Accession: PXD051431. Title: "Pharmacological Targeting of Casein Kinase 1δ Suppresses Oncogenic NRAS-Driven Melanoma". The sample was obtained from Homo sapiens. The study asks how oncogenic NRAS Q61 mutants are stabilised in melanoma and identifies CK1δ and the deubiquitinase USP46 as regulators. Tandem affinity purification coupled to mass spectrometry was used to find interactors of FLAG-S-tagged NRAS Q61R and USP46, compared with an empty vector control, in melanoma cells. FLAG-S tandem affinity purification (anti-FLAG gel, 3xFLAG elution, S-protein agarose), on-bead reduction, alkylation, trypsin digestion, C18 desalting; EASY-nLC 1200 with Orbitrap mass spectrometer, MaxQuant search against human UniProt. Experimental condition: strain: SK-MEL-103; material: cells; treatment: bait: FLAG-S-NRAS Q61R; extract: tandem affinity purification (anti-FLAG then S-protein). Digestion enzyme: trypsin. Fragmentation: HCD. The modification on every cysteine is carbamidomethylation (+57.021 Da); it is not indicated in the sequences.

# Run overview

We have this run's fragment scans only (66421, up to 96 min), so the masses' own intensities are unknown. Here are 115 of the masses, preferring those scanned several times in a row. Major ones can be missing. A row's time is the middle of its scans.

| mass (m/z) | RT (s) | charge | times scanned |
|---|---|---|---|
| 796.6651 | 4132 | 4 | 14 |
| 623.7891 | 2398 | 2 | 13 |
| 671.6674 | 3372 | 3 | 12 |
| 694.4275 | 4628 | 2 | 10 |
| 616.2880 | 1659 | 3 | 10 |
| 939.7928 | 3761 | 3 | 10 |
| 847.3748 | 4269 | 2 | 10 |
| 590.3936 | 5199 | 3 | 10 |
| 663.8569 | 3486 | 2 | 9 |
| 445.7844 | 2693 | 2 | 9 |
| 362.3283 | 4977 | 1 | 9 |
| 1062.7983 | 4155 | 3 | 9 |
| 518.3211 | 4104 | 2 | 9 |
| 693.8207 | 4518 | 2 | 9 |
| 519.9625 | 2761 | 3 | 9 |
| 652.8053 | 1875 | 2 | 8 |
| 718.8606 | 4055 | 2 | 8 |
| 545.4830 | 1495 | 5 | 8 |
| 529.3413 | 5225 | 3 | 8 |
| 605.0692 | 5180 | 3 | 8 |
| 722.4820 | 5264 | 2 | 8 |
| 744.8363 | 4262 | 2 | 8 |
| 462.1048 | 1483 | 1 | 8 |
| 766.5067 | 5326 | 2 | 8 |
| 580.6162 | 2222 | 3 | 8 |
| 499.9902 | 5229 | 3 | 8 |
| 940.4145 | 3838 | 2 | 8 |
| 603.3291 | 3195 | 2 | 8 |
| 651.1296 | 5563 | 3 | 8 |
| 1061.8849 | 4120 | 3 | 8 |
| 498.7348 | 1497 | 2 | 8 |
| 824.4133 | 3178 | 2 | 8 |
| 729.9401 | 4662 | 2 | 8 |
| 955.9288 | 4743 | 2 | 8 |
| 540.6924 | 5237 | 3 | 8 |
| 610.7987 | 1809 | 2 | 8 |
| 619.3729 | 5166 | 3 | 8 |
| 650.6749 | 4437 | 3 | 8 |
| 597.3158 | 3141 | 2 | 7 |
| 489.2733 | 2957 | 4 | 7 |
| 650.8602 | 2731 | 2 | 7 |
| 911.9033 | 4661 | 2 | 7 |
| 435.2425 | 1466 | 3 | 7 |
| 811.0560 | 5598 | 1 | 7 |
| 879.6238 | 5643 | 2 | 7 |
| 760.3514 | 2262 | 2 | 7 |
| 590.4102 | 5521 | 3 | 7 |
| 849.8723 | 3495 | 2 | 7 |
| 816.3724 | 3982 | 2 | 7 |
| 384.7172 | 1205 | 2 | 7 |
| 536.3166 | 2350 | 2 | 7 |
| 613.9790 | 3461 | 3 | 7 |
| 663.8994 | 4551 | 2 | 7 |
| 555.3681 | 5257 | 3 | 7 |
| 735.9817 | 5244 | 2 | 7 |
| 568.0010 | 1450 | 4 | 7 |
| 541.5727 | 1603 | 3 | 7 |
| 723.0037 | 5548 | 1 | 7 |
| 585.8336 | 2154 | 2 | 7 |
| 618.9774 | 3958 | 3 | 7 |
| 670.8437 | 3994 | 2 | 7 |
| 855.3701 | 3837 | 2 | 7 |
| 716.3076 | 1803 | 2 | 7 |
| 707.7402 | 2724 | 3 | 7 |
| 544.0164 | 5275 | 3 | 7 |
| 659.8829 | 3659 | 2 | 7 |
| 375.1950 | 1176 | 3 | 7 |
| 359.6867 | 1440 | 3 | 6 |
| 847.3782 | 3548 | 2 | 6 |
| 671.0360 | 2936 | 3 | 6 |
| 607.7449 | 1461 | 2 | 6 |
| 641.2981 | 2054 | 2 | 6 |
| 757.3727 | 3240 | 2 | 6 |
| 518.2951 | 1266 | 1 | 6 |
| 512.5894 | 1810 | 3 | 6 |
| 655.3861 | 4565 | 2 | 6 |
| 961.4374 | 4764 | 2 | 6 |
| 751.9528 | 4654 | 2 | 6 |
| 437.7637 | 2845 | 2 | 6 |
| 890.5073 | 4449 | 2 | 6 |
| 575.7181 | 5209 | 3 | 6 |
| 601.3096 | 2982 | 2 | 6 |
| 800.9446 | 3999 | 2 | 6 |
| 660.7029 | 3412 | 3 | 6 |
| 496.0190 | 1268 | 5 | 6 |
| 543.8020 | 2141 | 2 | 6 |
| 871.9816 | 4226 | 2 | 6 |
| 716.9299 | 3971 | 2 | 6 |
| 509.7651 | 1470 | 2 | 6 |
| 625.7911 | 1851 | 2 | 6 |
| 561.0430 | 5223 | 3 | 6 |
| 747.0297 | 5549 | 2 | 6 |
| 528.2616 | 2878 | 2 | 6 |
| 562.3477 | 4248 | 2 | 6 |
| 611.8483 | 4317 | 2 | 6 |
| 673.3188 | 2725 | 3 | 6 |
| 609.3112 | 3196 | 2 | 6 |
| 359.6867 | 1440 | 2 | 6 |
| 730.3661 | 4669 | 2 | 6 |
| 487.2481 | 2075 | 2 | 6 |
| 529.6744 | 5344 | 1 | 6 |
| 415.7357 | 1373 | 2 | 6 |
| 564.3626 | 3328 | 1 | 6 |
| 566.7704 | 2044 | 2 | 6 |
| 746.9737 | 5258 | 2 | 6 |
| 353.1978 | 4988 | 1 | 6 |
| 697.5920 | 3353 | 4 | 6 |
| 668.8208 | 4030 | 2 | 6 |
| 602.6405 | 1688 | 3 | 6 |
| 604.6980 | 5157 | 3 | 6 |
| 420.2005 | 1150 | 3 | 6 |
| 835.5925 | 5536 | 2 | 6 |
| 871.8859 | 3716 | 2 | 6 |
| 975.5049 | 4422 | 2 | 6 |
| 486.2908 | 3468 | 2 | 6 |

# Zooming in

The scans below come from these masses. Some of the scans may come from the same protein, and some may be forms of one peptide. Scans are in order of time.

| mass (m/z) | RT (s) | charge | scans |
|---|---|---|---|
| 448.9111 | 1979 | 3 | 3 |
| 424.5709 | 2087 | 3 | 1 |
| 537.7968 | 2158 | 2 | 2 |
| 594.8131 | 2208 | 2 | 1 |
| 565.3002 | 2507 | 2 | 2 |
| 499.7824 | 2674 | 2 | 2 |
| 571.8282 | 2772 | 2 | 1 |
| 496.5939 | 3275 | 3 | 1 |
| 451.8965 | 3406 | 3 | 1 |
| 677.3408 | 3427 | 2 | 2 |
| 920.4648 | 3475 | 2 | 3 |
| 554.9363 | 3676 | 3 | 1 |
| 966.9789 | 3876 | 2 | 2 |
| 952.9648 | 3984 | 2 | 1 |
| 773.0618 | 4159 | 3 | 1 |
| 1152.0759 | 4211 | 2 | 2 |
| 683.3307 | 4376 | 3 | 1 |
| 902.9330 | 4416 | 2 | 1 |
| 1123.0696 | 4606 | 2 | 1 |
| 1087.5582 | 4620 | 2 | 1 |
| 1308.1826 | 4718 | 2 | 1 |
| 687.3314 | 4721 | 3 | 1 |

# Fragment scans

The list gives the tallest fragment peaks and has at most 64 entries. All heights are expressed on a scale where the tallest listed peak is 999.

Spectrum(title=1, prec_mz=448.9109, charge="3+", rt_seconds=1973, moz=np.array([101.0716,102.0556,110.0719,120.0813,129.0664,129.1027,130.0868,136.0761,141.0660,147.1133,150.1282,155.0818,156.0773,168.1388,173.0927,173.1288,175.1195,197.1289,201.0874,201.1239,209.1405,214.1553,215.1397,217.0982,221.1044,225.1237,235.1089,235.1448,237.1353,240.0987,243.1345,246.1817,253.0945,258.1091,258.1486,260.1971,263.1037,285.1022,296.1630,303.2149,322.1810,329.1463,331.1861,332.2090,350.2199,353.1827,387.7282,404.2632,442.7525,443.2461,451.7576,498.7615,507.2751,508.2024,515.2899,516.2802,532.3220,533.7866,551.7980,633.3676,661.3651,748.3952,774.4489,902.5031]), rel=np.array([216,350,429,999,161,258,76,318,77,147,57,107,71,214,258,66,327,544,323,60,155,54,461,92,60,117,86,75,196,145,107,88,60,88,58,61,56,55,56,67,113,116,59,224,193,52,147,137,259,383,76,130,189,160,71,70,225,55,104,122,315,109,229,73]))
ID: ELAEQLEQTKR, 0.99
From: Myosin-9 (MYH9, P35579)
Annotation: a2 (215.1397); y7-NH3++ (443.2461); a1 (102.0556); y1 (175.1195); y5 (661.3651); y7-H2O++ (442.7525); y6 (774.4489); y4 (532.3220); imm. Q (101.0716); y8-H2O++ (507.2751); y6++ (387.7282); y3 (404.2632); b2-H2O (225.1237); int. AEQ (329.1463); y5-H2O++ (322.1810); b2 (243.1345); y9++ (551.7980); y7++ (451.7576); y7 (902.5031); y4-NH3 (515.2899); y8++ (516.2802); y2 (303.2149); y5++ (331.1861); y4-NH3++ (258.1486); b3-H2O (296.1630)

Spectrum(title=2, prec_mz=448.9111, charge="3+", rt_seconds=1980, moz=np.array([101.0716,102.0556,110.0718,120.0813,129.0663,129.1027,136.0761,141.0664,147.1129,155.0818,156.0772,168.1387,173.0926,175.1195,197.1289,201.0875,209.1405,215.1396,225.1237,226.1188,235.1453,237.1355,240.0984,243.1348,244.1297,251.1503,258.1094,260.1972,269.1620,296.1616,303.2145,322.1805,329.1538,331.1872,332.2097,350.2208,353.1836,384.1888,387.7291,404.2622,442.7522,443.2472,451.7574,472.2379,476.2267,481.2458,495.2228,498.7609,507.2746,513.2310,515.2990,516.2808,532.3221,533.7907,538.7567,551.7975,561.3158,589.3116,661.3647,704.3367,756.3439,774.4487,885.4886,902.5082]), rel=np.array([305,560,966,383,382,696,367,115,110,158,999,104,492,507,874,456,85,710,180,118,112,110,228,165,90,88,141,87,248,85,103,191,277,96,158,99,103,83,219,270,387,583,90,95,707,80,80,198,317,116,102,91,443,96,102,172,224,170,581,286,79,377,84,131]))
Same precursor as scan 1 and at about the same time. Recurring here: that scan's y5, y5++, y6, y6++, y7, y7++, y8++ and y9++.
ID: ELAEQLEQTKR, 0.99
From: Myosin-9 (MYH9, P35579)
Annotation: a2 (215.1396); y7-NH3++ (443.2472); y5 (661.3647); a1 (102.0556); y1 (175.1195); y4 (532.3221); y7-H2O++ (442.7522); y6 (774.4487); y8-H2O++ (507.2746); imm. Q (101.0716); y3 (404.2622); y6++ (387.7291); y5-H2O++ (322.1805); b2-H2O (225.1237); y9++ (551.7975); b2 (243.1348); y7 (902.5082); y2 (303.2145); y4-NH3 (515.2990); y5++ (331.1872); int. LEQT (472.2379); y8++ (516.2808); y7++ (451.7574); b3-H2O (296.1616); y7-NH3 (885.4886)

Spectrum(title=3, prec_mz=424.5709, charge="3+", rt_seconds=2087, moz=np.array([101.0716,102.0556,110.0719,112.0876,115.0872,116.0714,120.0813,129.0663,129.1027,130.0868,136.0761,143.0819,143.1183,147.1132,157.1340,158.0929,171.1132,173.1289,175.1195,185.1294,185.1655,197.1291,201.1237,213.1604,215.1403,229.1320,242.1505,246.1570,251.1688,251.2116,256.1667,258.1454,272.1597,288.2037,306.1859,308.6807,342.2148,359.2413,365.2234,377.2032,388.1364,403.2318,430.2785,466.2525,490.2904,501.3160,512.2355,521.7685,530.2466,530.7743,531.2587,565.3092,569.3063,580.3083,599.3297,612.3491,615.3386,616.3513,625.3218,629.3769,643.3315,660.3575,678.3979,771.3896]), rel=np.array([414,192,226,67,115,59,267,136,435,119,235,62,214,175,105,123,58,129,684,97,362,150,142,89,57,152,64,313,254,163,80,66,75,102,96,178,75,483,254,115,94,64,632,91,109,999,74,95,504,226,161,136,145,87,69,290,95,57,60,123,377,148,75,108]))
ID: KEE[+14.0157]ELQAALAR, 0.30; alternatively KEEE[+14.0157]LQAALAR, 0.30; alternatively KE[+14.0157]EELQAALAR, 0.20; alternatively K[+14.0157]EEELQAALAR, 0.05
The site of the modification is ambiguous.
From: Myosin-9 (MYH9, P35579) (or a close relative)
Annotation under the best match: y5 (501.3160); y1 (175.1195); y4 (430.2785); b4 (530.2466); y3 (359.2413); imm. Q (101.0716); b5 (643.3315); y2 (246.1570); y6-NH3 (612.3491); imm. E (102.0556); y2-NH3 (229.1320); y1-NH3 (158.0929); y6 (629.3769); int. AA-CO (115.0872); b6 (771.3896); int. AL-CO (157.1340); int. AL (185.1294); a5 (615.3386); int. AAL (256.1667); y3-NH3 (342.2148); b4-H2O (512.2355); imm. R-NH3 (112.0876); b2 (258.1454); int. LQ (242.1505); int. AA (143.0819); b5-H2O (625.3218)

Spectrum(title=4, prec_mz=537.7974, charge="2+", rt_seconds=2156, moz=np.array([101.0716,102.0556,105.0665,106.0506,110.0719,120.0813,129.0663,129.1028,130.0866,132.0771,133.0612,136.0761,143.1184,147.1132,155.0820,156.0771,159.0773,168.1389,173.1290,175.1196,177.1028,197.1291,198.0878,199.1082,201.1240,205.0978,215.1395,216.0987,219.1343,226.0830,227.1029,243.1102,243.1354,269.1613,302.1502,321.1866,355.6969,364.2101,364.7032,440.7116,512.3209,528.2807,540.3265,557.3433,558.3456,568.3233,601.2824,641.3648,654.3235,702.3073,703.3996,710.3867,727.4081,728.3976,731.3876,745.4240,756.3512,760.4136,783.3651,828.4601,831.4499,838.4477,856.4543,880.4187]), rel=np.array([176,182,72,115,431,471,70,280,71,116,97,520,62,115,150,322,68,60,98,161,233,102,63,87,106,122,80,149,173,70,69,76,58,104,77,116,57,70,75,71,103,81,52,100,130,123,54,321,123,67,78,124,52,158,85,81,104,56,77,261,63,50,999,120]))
ID: IRELESQIS, 0.98
From: Myosin-9 (MYH9, P35579)
Annotation: b7 (856.4543); b5 (641.3648); a7 (828.4601); imm. E (102.0556); imm. Q (101.0716); y2 (219.1343); b6 (728.3976); b6-H2O (710.3867); b5++ (321.1866); y1 (106.0506); y2-H2O (201.1240); b4 (512.3209); int. RELE (528.2807); b6++ (364.7032); b6-H2O++ (355.6969); b7-H2O (838.4477)

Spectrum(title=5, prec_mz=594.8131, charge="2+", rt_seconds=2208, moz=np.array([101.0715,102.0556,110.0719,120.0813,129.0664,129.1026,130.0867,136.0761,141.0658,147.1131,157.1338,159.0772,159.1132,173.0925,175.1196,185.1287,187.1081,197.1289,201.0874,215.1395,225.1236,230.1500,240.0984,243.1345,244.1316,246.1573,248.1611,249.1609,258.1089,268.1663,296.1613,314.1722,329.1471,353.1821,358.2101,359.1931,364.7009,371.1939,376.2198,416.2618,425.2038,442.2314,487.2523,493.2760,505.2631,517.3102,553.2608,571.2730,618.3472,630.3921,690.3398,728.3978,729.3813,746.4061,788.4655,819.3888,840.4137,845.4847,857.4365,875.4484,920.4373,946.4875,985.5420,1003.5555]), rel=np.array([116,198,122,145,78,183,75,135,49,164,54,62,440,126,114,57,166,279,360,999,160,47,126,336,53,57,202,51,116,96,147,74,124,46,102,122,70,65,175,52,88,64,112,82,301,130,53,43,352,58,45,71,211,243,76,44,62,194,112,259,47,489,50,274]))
Relative to scan 1, the neutral mass is about 156.10 Da lighter. The peaks in common include that scan's b2. Shifted by that mass: scan 1's y2 to 147.1131 (y1 here), y3 to 248.1611 (y2 here), y4 to 376.2198 (y3 here), y5 to 505.2631 (y4 here), y6 to 618.3472 (y5 here).
ID: ELAEQLEQTK, 0.99
From: Myosin-9 (MYH9, P35579)
Annotation: a2 (215.1395); y8 (946.4875); int. AE (201.0874); y5 (618.3472); b2 (243.1345); y4 (505.2631); y7 (875.4484); y6 (746.4061); y6-NH3 (729.3813); y2 (248.1611); a1 (102.0556); y1-H2O (129.1026); y3 (376.2198); y1 (147.1131); b2-H2O (225.1236); b3-H2O (296.1613); int. AE-CO (173.0925); int. EQ-H2O (240.0984); int. AEQ (329.1471); y3-NH3 (359.1931); int. EQ (258.1089); imm. Q (101.0715); y4-H2O (487.2523); y7-H2O (857.4365); y3-H2O (358.2101); b4-H2O (425.2038); y1-NH3 (130.0867); b3 (314.1722); y6-H2O (728.3978); y6-H2O++ (364.7009); int. EQL (371.1939); int. LAEQ (442.2314); int. LA (185.1287); int. LA-CO (157.1338); b5-H2O (553.2608); y2-H2O (230.1500); int. EQL-H2O (353.1821); b5 (571.2730)

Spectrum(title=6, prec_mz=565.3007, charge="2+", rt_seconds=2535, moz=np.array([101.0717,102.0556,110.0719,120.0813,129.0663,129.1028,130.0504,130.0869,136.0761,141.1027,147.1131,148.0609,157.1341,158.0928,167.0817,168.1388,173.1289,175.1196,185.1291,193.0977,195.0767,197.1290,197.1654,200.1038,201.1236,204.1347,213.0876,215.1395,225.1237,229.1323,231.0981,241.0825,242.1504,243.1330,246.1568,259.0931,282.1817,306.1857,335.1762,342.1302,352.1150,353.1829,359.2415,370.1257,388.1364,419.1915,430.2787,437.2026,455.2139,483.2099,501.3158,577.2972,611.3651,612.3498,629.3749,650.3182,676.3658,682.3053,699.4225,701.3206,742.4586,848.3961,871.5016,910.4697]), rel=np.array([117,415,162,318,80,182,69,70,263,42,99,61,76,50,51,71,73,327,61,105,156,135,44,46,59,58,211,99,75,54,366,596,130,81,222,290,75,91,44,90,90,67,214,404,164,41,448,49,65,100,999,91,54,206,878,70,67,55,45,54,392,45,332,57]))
ID: EEELQAALAR, 0.99
From: Myosin-9 (MYH9, P35579) (or a close relative)
Annotation: y5 (501.3158); y6 (629.3749); b2-H2O (241.0825); y4 (430.2787); a1 (102.0556); b3-H2O (370.1257); y7 (742.4586); a2 (231.0981); y8 (871.5016); y1 (175.1196); b2 (259.0931); y2 (246.1568); y3 (359.2415); y6-NH3 (612.3498); b3 (388.1364); int. LQ (242.1504); imm. Q (101.0717); b4-H2O (483.2099); int. EL-CO (215.1395); int. EL (243.1330); int. AL-CO (157.1341); int. EL-H2O (225.1237); int. AL (185.1291); b6-H2O (682.3053); y2-NH3 (229.1323); y1-NH3 (158.0928); int. QA (200.1038)

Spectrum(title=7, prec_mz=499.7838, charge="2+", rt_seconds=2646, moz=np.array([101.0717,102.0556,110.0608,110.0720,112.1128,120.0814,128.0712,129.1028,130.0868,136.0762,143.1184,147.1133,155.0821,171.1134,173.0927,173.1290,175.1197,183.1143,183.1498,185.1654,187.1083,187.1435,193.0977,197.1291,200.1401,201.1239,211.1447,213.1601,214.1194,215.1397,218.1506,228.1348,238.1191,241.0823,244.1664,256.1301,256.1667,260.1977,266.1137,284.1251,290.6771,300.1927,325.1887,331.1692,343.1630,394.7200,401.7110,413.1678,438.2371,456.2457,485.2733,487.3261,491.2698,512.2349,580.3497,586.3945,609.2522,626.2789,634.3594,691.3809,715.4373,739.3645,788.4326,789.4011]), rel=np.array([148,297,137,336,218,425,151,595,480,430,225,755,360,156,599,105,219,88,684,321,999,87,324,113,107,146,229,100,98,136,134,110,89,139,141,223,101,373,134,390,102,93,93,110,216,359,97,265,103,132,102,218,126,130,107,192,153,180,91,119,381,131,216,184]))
ID: [+26.0157]-EQEVNILK, 0.85
From: Myosin-9 (MYH9, P35579)
Annotation: y1 (147.1133); y1-H2O (129.1028); y1-NH3 (130.0868); b2 (284.1251); y6 (715.4373); y2 (260.1977); imm. E (102.0556); b3 (413.1678); a2 (256.1301); y4 (487.3261); int. EVN (343.1630); y5 (586.3945); b5 (626.2789); b5-NH3 (609.2522); a1 (128.0712); imm. Q (101.0717); y4++ (244.1664); b2-H2O (266.1137); int. EVNI (456.2457); b6 (739.3645); b4 (512.2349); precursor-NH3++ (491.2698)

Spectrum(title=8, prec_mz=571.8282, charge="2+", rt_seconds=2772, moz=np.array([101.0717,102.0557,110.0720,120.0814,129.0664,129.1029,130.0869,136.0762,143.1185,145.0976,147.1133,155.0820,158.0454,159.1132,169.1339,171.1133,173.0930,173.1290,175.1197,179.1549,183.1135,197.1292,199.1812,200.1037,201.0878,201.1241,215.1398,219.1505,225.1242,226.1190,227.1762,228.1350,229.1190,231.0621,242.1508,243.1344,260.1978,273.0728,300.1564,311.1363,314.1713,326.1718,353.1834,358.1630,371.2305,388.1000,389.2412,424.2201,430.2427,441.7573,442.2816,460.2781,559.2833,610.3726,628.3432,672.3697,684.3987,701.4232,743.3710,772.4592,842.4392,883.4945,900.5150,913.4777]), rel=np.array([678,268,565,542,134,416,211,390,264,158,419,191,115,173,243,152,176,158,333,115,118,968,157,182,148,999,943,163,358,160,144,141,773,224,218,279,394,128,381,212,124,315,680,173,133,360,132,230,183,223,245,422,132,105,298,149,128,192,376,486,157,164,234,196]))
ID: ELQAQIAELK, 0.99
From: Myosin-9 (MYH9, P35579)
Annotation: a2 (215.1398); b3-H2O (353.1834); imm. Q (101.0717); y7 (772.4592); y4 (460.2781); y1 (147.1133); y1-H2O (129.1029); y2 (260.1978); b2-H2O (225.1242); b2 (243.1344); a1 (102.0557); y8 (900.5150); b4-H2O (424.2201); y8-H2O++ (441.7573); y1-NH3 (130.0869); y6 (701.4232); y8-NH3 (883.4945); y3-H2O (371.2305); y3 (389.2412); y6-NH3 (684.3987); int. IAE (314.1713)

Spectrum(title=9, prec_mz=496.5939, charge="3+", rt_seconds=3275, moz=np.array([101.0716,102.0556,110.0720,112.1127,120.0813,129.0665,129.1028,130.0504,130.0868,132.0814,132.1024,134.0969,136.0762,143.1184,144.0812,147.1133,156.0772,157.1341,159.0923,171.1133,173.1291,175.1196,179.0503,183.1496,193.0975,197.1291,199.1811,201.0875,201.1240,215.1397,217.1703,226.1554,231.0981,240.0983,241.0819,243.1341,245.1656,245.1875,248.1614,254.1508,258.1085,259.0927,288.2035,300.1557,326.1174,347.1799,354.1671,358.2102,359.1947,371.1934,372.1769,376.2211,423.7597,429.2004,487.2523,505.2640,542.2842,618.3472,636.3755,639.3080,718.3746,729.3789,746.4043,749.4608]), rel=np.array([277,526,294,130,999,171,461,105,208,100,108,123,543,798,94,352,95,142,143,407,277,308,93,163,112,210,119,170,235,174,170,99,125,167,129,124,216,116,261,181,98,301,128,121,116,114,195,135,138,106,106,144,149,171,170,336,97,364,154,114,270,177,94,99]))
Relative to scan 5, this peptide measures about 299.15 Da heavier. Shared peaks include scan 5's y1, y2, y3, y4, y5 and y6. Moved by the same mass: that scan's b2 to 542.2842 (b5 here).
ID: AVEELAEQLEQTK, 0.99
From: Myosin-9 (MYH9, P35579)
Annotation: a2 (143.1184); imm. E (102.0556); y1-H2O (129.1028); b2 (171.1133); y5 (618.3472); y1 (147.1133); y4 (505.2640); imm. Q (101.0716); y2 (248.1614); y1-NH3 (130.0868); int. EEL-H2O (354.1671); y6-NH3 (729.3789); b4 (429.2004); y4-H2O (487.2523); y3 (376.2211); y3-NH3 (359.1947); y3-H2O (358.2102); b3 (300.1557); int. EQL (371.1934); int. EEL (372.1769); b5 (542.2842); y6 (746.4043)

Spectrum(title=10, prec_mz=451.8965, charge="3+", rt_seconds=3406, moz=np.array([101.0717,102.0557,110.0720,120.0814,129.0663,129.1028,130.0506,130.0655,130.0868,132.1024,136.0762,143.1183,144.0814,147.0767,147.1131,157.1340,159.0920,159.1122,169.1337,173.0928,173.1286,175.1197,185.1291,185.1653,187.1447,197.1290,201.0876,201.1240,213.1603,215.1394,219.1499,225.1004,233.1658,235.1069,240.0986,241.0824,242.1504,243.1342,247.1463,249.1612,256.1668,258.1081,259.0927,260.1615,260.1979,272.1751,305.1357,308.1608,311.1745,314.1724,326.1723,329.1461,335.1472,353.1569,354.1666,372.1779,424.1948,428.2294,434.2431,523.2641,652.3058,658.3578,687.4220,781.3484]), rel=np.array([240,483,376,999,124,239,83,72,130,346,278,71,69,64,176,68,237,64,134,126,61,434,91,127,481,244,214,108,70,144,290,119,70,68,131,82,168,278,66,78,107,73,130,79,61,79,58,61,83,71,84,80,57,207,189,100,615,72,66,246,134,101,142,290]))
ID: HSQAVEELAEQL, 0.99
From: Myosin-9 (MYH9, P35579)
Annotation: b4 (424.1948); imm. E (102.0557); imm. H (110.0720); y1 (132.1024); b7 (781.3484); y2-NH3 (243.1342); b5 (523.2641); imm. Q (101.0717); b3 (353.1569); y2-H2O (242.1504); b6 (652.3058); b2 (225.1004); y3-NH3 (372.1779); int. AEQ (329.1461); y2 (260.1615); int. ELA (314.1724); b3-H2O (335.1472)

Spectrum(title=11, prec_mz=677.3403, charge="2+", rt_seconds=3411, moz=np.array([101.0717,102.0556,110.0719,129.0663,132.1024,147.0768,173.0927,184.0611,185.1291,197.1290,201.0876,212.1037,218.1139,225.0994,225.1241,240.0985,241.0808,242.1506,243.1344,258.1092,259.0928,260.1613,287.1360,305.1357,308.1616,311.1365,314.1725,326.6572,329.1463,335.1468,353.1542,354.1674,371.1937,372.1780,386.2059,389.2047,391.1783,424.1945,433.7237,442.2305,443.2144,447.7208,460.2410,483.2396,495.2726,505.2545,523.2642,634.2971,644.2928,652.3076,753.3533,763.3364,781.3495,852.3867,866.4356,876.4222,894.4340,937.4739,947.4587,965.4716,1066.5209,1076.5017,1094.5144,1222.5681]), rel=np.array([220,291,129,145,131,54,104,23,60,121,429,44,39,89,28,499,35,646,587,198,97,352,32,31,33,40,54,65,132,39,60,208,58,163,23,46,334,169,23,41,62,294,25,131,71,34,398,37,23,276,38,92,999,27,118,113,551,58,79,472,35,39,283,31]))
The same neutral mass as scan 10, in a different charge state and at about the same time. Shared peaks include scan 10's b2, b3, b4, b5, b6, b7, y1 and y2.
ID: HSQAVEELAEQL, 0.99
From: Myosin-9 (MYH9, P35579)
Annotation: b7 (781.3495); y2-H2O (242.1506); y2-NH3 (243.1344); b8 (894.4340); int. EQ-H2O (240.0985); b9 (965.4716); int. AE (201.0876); b5 (523.2642); y2 (260.1613); b7++ (391.1783); b8++ (447.7208); imm. E (102.0556); b10 (1094.5144); b6 (652.3076); imm. Q (101.0717); int. EQ (258.1092); b4 (424.1945); y3-NH3 (372.1780); int. AEQ (329.1463); y1 (132.1024); b9++ (483.2396); imm. H (110.0719); a8 (866.4356); b8-H2O (876.4222); int. AE-CO (173.0927); int. EE (259.0928); b7-H2O (763.3364); b2 (225.0994); b9-H2O (947.4587); a5 (495.2726); b6++ (326.6572); y4-NH3 (443.2144); b3 (353.1542); int. LA (185.1291); a9 (937.4739); y3-H2O (371.1937); int. ELA (314.1725); y3 (389.2047); y4-H2O (442.2305); int. AEQ-H2O (311.1365); b10-H2O (1076.5017); b3-H2O (335.1468); a7 (753.3533); b6-H2O (634.2971); int. EE-H2O (241.0808); a10 (1066.5209); b5-H2O (505.2545); int. SQA (287.1360); b11 (1222.5681); y4 (460.2410); int. SQAV (386.2059)

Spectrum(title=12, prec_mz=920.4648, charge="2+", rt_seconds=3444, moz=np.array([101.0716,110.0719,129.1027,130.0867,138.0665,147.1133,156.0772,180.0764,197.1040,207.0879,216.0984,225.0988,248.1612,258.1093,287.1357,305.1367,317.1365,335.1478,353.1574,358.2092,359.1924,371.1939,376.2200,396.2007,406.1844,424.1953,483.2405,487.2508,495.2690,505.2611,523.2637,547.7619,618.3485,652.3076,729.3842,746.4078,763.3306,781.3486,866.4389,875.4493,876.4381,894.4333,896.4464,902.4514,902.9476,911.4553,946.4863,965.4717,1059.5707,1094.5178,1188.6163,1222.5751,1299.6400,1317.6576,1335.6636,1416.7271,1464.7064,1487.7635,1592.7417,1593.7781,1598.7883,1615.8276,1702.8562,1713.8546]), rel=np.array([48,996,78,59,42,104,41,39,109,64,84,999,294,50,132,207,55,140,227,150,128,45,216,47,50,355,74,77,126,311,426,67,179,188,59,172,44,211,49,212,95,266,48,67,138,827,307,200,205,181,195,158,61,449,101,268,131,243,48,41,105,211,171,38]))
Against scan 9, this peptide measures about 352.16 Da heavier. The peaks in common include that scan's y1, y2, y3, y4, y5 and y6. Moved by the same mass: scan 9's b2 to 523.2637 (b5 here), b3 to 652.3076 (b6 here), b4 to 781.3486 (b7 here), b5 to 894.4333 (b8 here).
ID: HSQAVEELAEQLEQTK, 0.99
From: Myosin-9 (MYH9, P35579)
Annotation: b2 (225.0988); imm. H (110.0719); precursor-H2O++ (911.4553); y11 (1317.6576); b5 (523.2637); b4 (424.1953); y4 (505.2611); y8 (946.4863); y2 (248.1612); y12 (1416.7271); b8 (894.4333); y13 (1487.7635); b3 (353.1574); y3 (376.2200); y7 (875.4493); b7 (781.3486); y14 (1615.8276); y9 (1059.5707); b9 (965.4717); y10 (1188.6163); b6 (652.3076); b10 (1094.5178); y5 (618.3485); y6 (746.4078); y15 (1702.8562); b11 (1222.5751); y3-H2O (358.2092); b3-H2O (335.1478); int. SQA (287.1357); b13 (1464.7064); y3-NH3 (359.1924); a5 (495.2690); a2 (197.1040); y14-NH3 (1598.7883); y1 (147.1133); b12 (1335.6636); int. SQ (216.0984); y1-H2O (129.1027); y4-H2O (487.2508); b9++ (483.2405); b10++ (547.7619); b2-H2O (207.0879); y11-H2O (1299.6400); y6-NH3 (729.3842); y1-NH3 (130.0867); b4-H2O (406.1844); int. EQ (258.1093); a8 (866.4389); imm. Q (101.0716); a4 (396.2007); int. EQL (371.1939)

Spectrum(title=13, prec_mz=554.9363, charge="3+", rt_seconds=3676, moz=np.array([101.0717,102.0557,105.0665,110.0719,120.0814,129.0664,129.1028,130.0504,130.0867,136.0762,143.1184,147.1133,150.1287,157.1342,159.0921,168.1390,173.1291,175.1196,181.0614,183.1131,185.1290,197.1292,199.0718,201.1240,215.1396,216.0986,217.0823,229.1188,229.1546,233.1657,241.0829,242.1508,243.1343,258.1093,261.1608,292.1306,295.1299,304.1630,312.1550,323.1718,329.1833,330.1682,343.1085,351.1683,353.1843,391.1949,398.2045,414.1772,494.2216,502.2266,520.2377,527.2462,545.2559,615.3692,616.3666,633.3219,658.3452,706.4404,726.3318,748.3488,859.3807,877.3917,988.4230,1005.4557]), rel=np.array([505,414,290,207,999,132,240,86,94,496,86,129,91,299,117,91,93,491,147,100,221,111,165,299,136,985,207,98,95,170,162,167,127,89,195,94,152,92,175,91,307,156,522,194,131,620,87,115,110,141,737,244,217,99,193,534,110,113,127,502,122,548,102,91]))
ID: SQISELQEDLESER, 0.99
From: Myosin-9 (MYH9, P35579)
Annotation: b2 (216.0986); y4 (520.2377); y3 (391.1949); y7 (877.3917); y5 (633.3219); imm. Q (101.0717); y6 (748.3488); y1 (175.1196); imm. E (102.0557); b3 (329.1833); int. IS (201.1240); b5-H2O (527.2462); b5 (545.2559); int. SE (217.0823); b3-NH3 (312.1550); int. QI (242.1508); b2-NH3 (199.0718); int. ISE (330.1682); y4-H2O (502.2266); int. EL-CO (215.1396); int. EL (243.1343); y7-H2O (859.3807); b6 (658.3452); y8-H2O++ (494.2216); y8-NH3 (988.4230); int. IS-H2O (183.1131); int. DL (229.1188); int. IS-CO (173.1291); y2 (304.1630); y8 (1005.4557); int. QE (258.1093); b4-H2O (398.2045)

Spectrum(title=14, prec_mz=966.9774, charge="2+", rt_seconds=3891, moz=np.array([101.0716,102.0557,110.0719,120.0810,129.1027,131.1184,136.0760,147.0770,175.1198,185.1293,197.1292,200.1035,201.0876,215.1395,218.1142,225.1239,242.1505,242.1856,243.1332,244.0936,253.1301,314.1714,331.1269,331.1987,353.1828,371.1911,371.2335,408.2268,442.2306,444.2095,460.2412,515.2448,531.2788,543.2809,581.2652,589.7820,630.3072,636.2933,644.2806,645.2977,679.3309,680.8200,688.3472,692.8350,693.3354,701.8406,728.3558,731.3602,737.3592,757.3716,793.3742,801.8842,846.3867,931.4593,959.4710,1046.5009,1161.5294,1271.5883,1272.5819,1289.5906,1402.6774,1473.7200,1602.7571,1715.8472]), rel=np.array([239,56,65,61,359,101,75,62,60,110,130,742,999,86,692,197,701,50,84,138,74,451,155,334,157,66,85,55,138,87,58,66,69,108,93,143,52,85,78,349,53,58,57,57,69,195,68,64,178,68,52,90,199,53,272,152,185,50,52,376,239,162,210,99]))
ID: KLEGDSTDLSDQIAELQA, 0.99
From: Myosin-9 (MYH9, P35579)
Annotation: y2-NH3 (201.0876); y2-H2O (200.1035); int. QI (242.1505); y2 (218.1142); y3-NH3 (314.1714); b12 (1289.5906); b12++ (645.2977); y3 (331.1987); b9 (959.4710); imm. Q (101.0716); b13 (1402.6774); b15 (1602.7571); b8 (846.3867); int. LE-H2O (225.1239); b13++ (701.8406); b11 (1161.5294); b14++ (737.3592); b14 (1473.7200); int. ELQ-H2O (353.1828); int. SDQ (331.1269); b10 (1046.5009); int. DQ (244.0936); y4-H2O (442.2306); int. IA (185.1293); b5 (543.2809); b16 (1715.8472); b11++ (581.2652); b15++ (801.8842); int. LSDQ (444.2095); int. LE-CO (215.1395); b3 (371.2335); b12-H2O++ (636.2933); int. LE (243.1332); y5 (531.2788); b13-H2O++ isotope (693.3354); b14-H2O++ (728.3558); int. ELQ (371.1911); b10-NH3++ (515.2448); b7 (731.3602); y4 (460.2412); b13-H2O++ (692.8350); imm. E (102.0557); b6 (630.3072); b15-NH3++ (793.3742); b12-H2O isotope (1272.5819); b12-H2O (1271.5883); b2 (242.1856)

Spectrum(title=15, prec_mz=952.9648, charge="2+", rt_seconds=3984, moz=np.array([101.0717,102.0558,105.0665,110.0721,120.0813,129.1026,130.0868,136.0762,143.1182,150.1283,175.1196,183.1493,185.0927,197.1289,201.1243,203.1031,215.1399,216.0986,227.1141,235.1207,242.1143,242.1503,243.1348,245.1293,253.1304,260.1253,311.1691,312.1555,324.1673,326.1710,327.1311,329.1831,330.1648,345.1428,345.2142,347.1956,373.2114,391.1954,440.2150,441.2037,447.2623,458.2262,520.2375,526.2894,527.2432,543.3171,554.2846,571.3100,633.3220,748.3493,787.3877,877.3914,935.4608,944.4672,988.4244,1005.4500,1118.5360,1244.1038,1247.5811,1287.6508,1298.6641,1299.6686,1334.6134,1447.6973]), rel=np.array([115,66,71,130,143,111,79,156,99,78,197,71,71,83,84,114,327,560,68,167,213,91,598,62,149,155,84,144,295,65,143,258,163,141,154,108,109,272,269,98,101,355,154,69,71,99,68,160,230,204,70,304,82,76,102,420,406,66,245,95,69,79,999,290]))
Against scan 13, the neutral mass is about 242.13 Da heavier. Shared peaks include that scan's y1, y3, y4, y5, y6, y7 and y8. Shifted by that mass: scan 13's b2 to 458.2262 (b4 here), b3 to 571.3100 (b5 here), b5 to 787.3877 (b7 here).
ID: LESQISELQEDLESER, 0.99
From: Myosin-9 (MYH9, P35579)
Annotation: y11 (1334.6134); b2 (243.1348); int. SQ (216.0986); y8 (1005.4500); y9 (1118.5360); b4 (458.2262); a2 (215.1399); y7 (877.3914); y12 (1447.6973); y3 (391.1954); b4-H2O (440.2150); int. SQI (329.1831); y10 (1247.5811); y5 (633.3220); y6 (748.3493); y1 (175.1196); b3 (330.1648); b5 (571.3100); y4 (520.2375); b3-H2O (312.1555); int. ESQ-H2O (327.1311); int. ESQ (345.1428); imm. Q (101.0717); y8-NH3 (988.4244); a5 (543.3171); b4-NH3 (441.2037); int. QI (242.1503); int. IS (201.1243); b7 (787.3877); b5-NH3 (554.2846); imm. E (102.0558)

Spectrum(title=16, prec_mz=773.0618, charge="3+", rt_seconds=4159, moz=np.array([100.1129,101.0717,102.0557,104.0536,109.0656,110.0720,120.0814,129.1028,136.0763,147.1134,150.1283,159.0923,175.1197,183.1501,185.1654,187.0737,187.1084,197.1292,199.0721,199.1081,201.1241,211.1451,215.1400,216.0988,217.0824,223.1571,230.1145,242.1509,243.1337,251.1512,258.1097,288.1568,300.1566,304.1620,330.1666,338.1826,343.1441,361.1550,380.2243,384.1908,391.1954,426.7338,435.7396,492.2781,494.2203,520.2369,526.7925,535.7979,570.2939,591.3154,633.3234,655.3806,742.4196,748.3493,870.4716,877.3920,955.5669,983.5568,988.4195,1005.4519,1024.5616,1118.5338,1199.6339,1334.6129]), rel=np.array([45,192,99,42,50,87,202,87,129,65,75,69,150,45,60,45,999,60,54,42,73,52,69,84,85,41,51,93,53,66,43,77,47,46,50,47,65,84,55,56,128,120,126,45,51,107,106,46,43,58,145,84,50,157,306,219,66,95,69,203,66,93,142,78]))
ID: IR[+14.0157]ELESQISELQEDLESER, 0.30; alternatively IRE[+14.0157]LESQISELQEDLESER, 0.25; alternatively IRELE[+14.0157]SQISELQEDLESER, 0.25
The site of the modification is ambiguous.
From: Myosin-9 (MYH9, P35579)
Annotation under the best match: b7 (870.4716); y7 (877.3920); y8 (1005.4519); imm. Q (101.0717); y6 (748.3493); y1 (175.1197); y5 (633.3234); b10 (1199.6339); y3 (391.1954); b7++ (435.7396); b7-H2O++ (426.7338); y4 (520.2369); b9-H2O++ (526.7925); imm. E (102.0557); b8 (983.5568); y9 (1118.5338); int. QI (242.1509); int. ES (217.0824); b5 (655.3806); int. SQ (216.0988); y11 (1334.6129); int. IS (201.1241); int. EL-CO (215.1400); y8-NH3 (988.4195); a8 (955.5669); b10-H2O++ (591.3154); int. ES-H2O (199.0721); int. EL (243.1337); int. QE-CO (230.1145); y8-H2O++ (494.2203); b6 (742.4196); int. LES (330.1666); y2 (304.1620); b9++ (535.7979); b8++ (492.2781); int. QE (258.1097)

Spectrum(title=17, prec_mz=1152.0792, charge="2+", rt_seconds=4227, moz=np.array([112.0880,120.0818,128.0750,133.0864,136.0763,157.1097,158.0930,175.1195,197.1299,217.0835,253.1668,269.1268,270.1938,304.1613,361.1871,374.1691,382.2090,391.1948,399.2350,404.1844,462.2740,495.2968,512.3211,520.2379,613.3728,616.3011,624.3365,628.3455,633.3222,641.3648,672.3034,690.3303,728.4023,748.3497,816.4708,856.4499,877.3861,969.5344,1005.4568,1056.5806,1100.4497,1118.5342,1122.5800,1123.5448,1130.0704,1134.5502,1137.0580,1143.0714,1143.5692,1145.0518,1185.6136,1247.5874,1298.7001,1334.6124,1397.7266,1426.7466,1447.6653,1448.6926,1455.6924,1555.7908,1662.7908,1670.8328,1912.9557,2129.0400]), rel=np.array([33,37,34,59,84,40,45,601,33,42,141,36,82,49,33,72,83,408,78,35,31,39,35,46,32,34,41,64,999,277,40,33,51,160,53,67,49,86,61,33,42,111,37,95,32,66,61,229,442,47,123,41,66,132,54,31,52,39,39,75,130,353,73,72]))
Compared with scan 15, the neutral mass is about 398.23 Da heavier. The peaks in common include that scan's y4, y5, y6, y7, y8, y9, y10 and y11. Shifted by that mass: that scan's b2 to 641.3648 (b5 here), b3 to 728.4023 (b6 here), b4 to 856.4499 (b7 here), b5 to 969.5344 (b8 here), b7 to 1185.6136 (b10 here).
ID: IRELESQISELQEDLESER, 0.99
From: Myosin-9 (MYH9, P35579)
Annotation: y5 (633.3222); y1 (175.1195); precursor-NH3++ (1143.5692); y3 (391.1948); b14 (1670.8328); b5 (641.3648); precursor-H2O++ (1143.0714); y6 (748.3497); b2-NH3 (253.1668); y11 (1334.6124); y14 (1662.7908); b10 (1185.6136); y9 (1118.5342); b8 (969.5344); b3-NH3 (382.2090); b2 (270.1938); b3 (399.2350); b13 (1555.7908); b16 (1912.9557); y3-NH3 (374.1691); b18 (2129.0400); b7 (856.4499); b11 (1298.7001); y8 (1005.4568); b6 (728.4023); y7 (877.3861); y2 (304.1613); y4 (520.2379); y1-NH3 (158.0930); int. ES (217.0835); y10 (1247.5874); b5-NH3 (624.3365); y1-H2O (157.1097); b4-NH3 (495.2968); b4 (512.3211); y5-NH3 (616.3011); imm. R-NH3 (112.0880); b9 (1056.5806); a5 (613.3728); b12 (1426.7466)

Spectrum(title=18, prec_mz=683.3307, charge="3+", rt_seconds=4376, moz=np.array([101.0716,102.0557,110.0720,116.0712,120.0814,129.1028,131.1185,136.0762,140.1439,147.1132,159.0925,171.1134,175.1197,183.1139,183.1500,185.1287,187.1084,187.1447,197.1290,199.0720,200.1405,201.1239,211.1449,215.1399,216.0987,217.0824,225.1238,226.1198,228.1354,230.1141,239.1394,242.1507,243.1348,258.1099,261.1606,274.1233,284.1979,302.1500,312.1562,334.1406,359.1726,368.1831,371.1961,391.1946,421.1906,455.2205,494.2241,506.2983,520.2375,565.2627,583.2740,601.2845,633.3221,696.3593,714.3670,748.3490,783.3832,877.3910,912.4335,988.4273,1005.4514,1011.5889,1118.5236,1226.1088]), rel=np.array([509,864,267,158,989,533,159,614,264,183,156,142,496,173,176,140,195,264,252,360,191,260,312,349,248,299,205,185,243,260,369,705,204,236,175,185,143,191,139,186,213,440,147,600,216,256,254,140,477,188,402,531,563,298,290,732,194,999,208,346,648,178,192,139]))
Compared with scan 15, this peptide measures about 143.06 Da heavier. Shared peaks include scan 15's y1, y3, y4, y5, y6, y7 and y8. Shifted by that mass: scan 15's b4 to 601.2845 (b5 here), b5 to 714.3670 (b6 here).
ID: ELE[+14.0157]SQISELQEDLESER, 0.80; alternatively E[+14.0157]LESQISELQEDLESER, 0.10
The site of the modification is ambiguous.
From: Myosin-9 (MYH9, P35579)
Annotation under the best match: y7 (877.3910); a1 (102.0557); y6 (748.3490); int. QI (242.1507); y8 (1005.4514); y3 (391.1946); y5 (633.3221); b5 (601.2845); imm. Q (101.0716); y1 (175.1197); y4 (520.2375); b3-H2O (368.1831); b5-H2O (583.2740); int. SE-H2O (199.0720); a2 (215.1399); y8-NH3 (988.4273); int. SE (217.0824); b6-H2O (696.3593); b6 (714.3670); int. QE-CO (230.1141); int. IS (201.1239); y8-H2O++ (494.2241); int. SQ (216.0987); int. QE (258.1099); b8-H2O (912.4335); b2-H2O (225.1238); b2 (243.1348); b7-H2O (783.3832); int. IS-H2O (183.1139); int. ELQ (371.1961)

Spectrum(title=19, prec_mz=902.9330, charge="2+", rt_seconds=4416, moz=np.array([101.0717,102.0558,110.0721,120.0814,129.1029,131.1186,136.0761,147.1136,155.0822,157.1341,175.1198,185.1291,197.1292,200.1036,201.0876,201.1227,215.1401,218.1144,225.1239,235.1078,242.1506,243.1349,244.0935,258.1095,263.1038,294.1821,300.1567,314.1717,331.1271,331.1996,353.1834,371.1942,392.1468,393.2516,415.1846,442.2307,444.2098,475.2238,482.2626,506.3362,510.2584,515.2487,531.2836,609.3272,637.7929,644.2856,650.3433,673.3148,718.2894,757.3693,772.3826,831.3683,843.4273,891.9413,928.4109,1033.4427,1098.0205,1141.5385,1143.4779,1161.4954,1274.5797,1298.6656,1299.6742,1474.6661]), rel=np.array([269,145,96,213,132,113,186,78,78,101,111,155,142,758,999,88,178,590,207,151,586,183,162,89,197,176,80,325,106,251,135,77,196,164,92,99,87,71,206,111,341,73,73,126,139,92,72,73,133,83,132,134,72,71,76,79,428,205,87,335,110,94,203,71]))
Compared with scan 14, the neutral mass is about 128.09 Da lighter. Shared peaks include that scan's y2, y3 and y5. Moved by the same mass: scan 14's b5 to 415.1846 (b4 here), b8 to 718.2894 (b7 here), b9 to 831.3683 (b8 here), b11 to 1033.4427 (b10 here), b12 to 1161.4954 (b11 here).
ID: LEGDSTDLSDQIAELQA, 0.99
From: Myosin-9 (MYH9, P35579)
Annotation: y2-NH3 (201.0876); y2-H2O (200.1036); y2 (218.1144); b11 (1161.4954); y3-NH3 (314.1717); imm. Q (101.0717); y3 (331.1996); b2-H2O (225.1239); b2 (243.1349); a2 (215.1401); imm. E (102.0558); int. ELQ-H2O (353.1834); b8 (831.3683); b7 (718.2894); b12 (1274.5797); int. SDQ (331.1271); y4-H2O (442.2307); b4 (415.1846); b11-H2O (1143.4779); int. LSDQ (444.2098); b3 (300.1567); b10 (1033.4427); int. ELQ (371.1942); y5 (531.2836); b14 (1474.6661)

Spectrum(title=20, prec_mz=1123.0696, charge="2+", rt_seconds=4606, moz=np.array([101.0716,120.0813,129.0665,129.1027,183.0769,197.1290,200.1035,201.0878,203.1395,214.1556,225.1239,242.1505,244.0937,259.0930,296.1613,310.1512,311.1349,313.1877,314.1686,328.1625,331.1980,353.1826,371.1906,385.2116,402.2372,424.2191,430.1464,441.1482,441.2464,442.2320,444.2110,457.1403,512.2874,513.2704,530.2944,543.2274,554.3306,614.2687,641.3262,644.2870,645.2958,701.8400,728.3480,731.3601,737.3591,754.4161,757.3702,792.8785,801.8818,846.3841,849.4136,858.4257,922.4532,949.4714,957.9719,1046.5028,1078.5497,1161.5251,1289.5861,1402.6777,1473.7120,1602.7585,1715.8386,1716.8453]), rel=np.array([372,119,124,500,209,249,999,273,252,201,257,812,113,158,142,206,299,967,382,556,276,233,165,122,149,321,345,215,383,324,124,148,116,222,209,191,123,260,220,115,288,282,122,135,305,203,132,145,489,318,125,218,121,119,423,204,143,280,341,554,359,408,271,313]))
Relative to scan 14, the neutral mass is about 312.18 Da heavier. Shared peaks include scan 14's b12++, b13, b13++, b14, b14++, b15, b15++ and b16. Shifted by that mass: that scan's y2 to 530.2944 (y5 here).
ID: KLEGDSTDLSDQIAELQAQIA, 0.99
From: Myosin-9 (MYH9, P35579)
Annotation: int. QA (200.1035); y3-H2O (313.1877); int. QI (242.1505); int. QAQ (328.1625); b13 (1402.6777); b15++ (801.8818); b18++ (957.9719); b15 (1602.7585); int. LQAQ (441.2464); y3-NH3 (314.1686); imm. Q (101.0716); b14 (1473.7120); b12 (1289.5861); int. QIAE (442.2320); b8 (846.3841); b16 isotope (1716.8453); b14++ (737.3591); b12++ (645.2958); b13++ (701.8400); b11 (1161.5251); y3 (331.1980); int. AE (201.0878); b16 (1715.8386); y2 (203.1395); int. ELQ-H2O (353.1826); y5-NH3 (513.2704); b16++ (858.4257); y5 (530.2944); int. AE-H2O (183.0769); b10 (1046.5028); y7-H2O (754.4161); int. QI-CO (214.1556); int. ELQ (371.1906); y4 (402.2372); b15-H2O++ (792.8785); b20++ (1078.5497); b7 (731.3601); b16-H2O++ (849.4136); int. LSDQ (444.2110); y4-NH3 (385.2116); b14-H2O++ (728.3480); b17++ (922.4532); int. DQ (244.0937)

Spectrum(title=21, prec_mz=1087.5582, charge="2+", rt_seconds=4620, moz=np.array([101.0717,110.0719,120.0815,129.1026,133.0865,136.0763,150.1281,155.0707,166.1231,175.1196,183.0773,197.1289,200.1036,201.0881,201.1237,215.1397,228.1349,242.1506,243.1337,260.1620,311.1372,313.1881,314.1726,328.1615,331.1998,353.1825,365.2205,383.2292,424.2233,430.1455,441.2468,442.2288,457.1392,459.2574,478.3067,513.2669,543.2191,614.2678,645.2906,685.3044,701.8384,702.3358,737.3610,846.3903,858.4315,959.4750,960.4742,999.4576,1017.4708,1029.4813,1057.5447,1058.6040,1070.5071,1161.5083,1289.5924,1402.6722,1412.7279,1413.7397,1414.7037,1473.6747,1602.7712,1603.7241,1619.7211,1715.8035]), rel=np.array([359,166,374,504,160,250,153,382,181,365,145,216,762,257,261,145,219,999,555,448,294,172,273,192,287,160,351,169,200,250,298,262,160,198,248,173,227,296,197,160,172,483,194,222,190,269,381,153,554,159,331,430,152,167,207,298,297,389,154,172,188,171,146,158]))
Against scan 20, the neutral mass is about 71.02 Da lighter. Recurring here: scan 20's b8, b12, b12++, b13, b13++, b14++, b15 and b16++.
ID: KLEGDSTDLSDQIAELQAQI, 0.99
From: Myosin-9 (MYH9, P35579)
Annotation: y2-H2O (242.1506); y2-NH3 (243.1337); y2 (260.1620); imm. Q (101.0717); b13 (1402.6722); y4-H2O (441.2468); y3 (331.1998); y3-NH3 (314.1726); b9 (959.4750); y4-NH3 (442.2288); b8 (846.3903); b12 (1289.5924); y4 (459.2574); b12++ (645.2906); b14++ (737.3610); int. QAQ (328.1615); b16++ (858.4315); b15 (1602.7712); b13++ (701.8384); y3-H2O (313.1881); b10-NH3 (1029.4813)

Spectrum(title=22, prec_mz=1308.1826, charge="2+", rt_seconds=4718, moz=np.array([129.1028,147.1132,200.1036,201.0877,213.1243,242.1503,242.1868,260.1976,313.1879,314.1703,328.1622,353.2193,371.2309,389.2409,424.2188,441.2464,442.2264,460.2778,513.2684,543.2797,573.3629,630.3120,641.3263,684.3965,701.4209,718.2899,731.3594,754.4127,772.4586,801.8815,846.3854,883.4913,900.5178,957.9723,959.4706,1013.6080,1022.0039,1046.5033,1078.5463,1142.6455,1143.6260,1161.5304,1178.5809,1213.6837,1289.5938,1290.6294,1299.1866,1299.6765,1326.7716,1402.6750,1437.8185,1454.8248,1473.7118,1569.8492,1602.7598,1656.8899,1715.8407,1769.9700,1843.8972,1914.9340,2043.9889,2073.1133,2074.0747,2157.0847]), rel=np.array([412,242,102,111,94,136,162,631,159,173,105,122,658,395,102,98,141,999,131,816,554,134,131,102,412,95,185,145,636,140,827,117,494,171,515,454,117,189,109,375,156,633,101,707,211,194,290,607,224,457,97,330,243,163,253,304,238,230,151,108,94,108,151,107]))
Relative to scan 20, this peptide measures about 370.23 Da heavier. Recurring here: that scan's b12, b13, b14, b15, b15++, b16, b18++ and b20++. Shifted by that mass: that scan's y2 to 573.3629 (y5 here), y3 to 701.4209 (y6 here), y4 to 772.4586 (y7 here), y5 to 900.5178 (y8 here).
ID: KLEGDSTDLSDQIAELQAQIAELK, 0.99
From: Myosin-9 (MYH9, P35579)
Annotation: y4 (460.2778); b8 (846.3854); b5 (543.2797); y11 (1213.6837); b3 (371.2309); y7 (772.4586); b11 (1161.5304); y2 (260.1976); precursor-NH3++ (1299.6765); y5 (573.3629); b9 (959.4706); y8 (900.5178); b13 (1402.6750); y9 (1013.6080); y6 (701.4209); y1-H2O (129.1028); y3 (389.2409); y10 (1142.6455); y13 (1454.8248); y15 (1656.8899); b15 (1602.7598); b14 (1473.7118); y1 (147.1132); b16 (1715.8407); y16 (1769.9700); y12 (1326.7716); b12 (1289.5938); b10 (1046.5033); b7 (731.3594); int. IAE (314.1703); b18++ (957.9723); y14 (1569.8492); b2 (242.1868); int. QIA (313.1879); b17 (1843.8972); b15++ (801.8815); int. QI (242.1503); b6 (630.3120); b3-H2O (353.2193); y8-NH3 (883.4913); b19++ (1022.0039); int. AE (201.0877); b20++ (1078.5463); b18 (1914.9340); int. QAQ (328.1622); y6-NH3 (684.3965); int. QA (200.1036); b22++ (1178.5809); int. LQAQ (441.2464)

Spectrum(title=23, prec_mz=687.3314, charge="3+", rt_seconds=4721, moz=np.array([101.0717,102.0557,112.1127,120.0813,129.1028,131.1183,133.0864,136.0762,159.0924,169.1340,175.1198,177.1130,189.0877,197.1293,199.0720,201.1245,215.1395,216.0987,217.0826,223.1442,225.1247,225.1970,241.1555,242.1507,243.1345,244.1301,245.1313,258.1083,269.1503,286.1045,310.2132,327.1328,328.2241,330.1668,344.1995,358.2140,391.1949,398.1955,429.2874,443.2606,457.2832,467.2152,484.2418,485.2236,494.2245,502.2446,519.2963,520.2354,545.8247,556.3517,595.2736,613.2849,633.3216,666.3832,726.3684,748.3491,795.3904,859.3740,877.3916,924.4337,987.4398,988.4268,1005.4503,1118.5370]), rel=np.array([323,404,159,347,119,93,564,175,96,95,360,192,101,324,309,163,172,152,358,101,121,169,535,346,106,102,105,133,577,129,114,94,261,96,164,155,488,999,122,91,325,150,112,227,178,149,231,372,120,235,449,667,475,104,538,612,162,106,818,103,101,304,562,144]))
Relative to scan 15, this peptide measures about 155.06 Da heavier. Recurring here: scan 15's y1, y3, y4, y5, y6, y7, y8 and y9. Moved by the same mass: that scan's b2 to 398.1955 (b3 here), b3 to 485.2236 (b4 here), b4 to 613.2849 (b5 here), b5 to 726.3684 (b6 here).
ID: [+26.0157]-ELESQISELQEDLESER, 0.85
From: Myosin-9 (MYH9, P35579)
Annotation: b3 (398.1955); y7 (877.3916); b5 (613.2849); y6 (748.3491); b2 (269.1503); y8 (1005.4503); b6 (726.3684); a2 (241.1555); y3 (391.1949); y5 (633.3216); b5-H2O (595.2736); imm. E (102.0557); y4 (520.2354); y1 (175.1198); int. ES (217.0826); int. QI (242.1507); imm. Q (101.0717); int. ES-H2O (199.0720); y8-NH3 (988.4268); b4 (485.2236); y8-H2O++ (494.2245); int. LE-CO (215.1395); int. IS (201.1245); b7-H2O (795.3904); int. SQ (216.0987); b4-H2O (467.2152); y9 (1118.5370); int. QE (258.1083); int. LE-H2O (225.1247); y7-H2O (859.3740); int. LE (243.1345); b8-H2O (924.4337); int. ES-CO (189.0877); y8-H2O (987.4398); int. LES (330.1668)

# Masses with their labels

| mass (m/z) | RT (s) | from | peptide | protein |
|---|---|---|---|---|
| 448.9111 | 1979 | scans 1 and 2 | ELAEQLEQTKR | MYH9 |
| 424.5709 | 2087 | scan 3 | KEE[+14.0157]ELQAALAR (site uncertain) | MYH9 (or a close relative) |
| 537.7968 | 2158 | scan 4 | IRELESQIS | MYH9 |
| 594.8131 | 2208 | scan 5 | ELAEQLEQTK | MYH9 |
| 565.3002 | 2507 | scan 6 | EEELQAALAR | MYH9 (or a close relative) |
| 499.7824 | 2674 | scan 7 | [+26.0157]-EQEVNILK | MYH9 |
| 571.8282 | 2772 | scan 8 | ELQAQIAELK | MYH9 |
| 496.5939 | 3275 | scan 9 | AVEELAEQLEQTK | MYH9 |
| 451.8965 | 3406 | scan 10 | HSQAVEELAEQL | MYH9 |
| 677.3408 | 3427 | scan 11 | HSQAVEELAEQL | MYH9 |
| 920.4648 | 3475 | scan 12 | HSQAVEELAEQLEQTK | MYH9 |
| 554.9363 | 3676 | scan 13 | SQISELQEDLESER | MYH9 |
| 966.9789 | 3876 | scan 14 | KLEGDSTDLSDQIAELQA | MYH9 |
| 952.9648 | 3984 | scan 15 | LESQISELQEDLESER | MYH9 |
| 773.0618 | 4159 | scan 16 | IR[+14.0157]ELESQISELQEDLESER (site uncertain) | MYH9 |
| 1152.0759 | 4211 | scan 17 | IRELESQISELQEDLESER | MYH9 |
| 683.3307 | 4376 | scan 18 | ELE[+14.0157]SQISELQEDLESER (site uncertain) | MYH9 |
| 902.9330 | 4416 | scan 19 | LEGDSTDLSDQIAELQA | MYH9 |
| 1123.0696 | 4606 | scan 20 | KLEGDSTDLSDQIAELQAQIA | MYH9 |
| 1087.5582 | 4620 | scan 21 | KLEGDSTDLSDQIAELQAQI | MYH9 |
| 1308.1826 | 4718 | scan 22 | KLEGDSTDLSDQIAELQAQIAELK | MYH9 |
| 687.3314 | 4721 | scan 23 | [+26.0157]-ELESQISELQEDLESER | MYH9 |

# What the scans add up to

- Scans 1, 2, 3, 4, 5, 6, 7, 8, 9, 10, 11, 12, 13, 14, 15, 16, 17, 18, 19, 20, 21, 22 and 23: 19 peptides of Myosin-9 (MYH9, P35579). These scans cover residues 1052-1075, 1081-1091, 1106-1124, 1166-1173 and 1194-1210 of its 1960 residues. 2 of the peptides could also come from a close relative.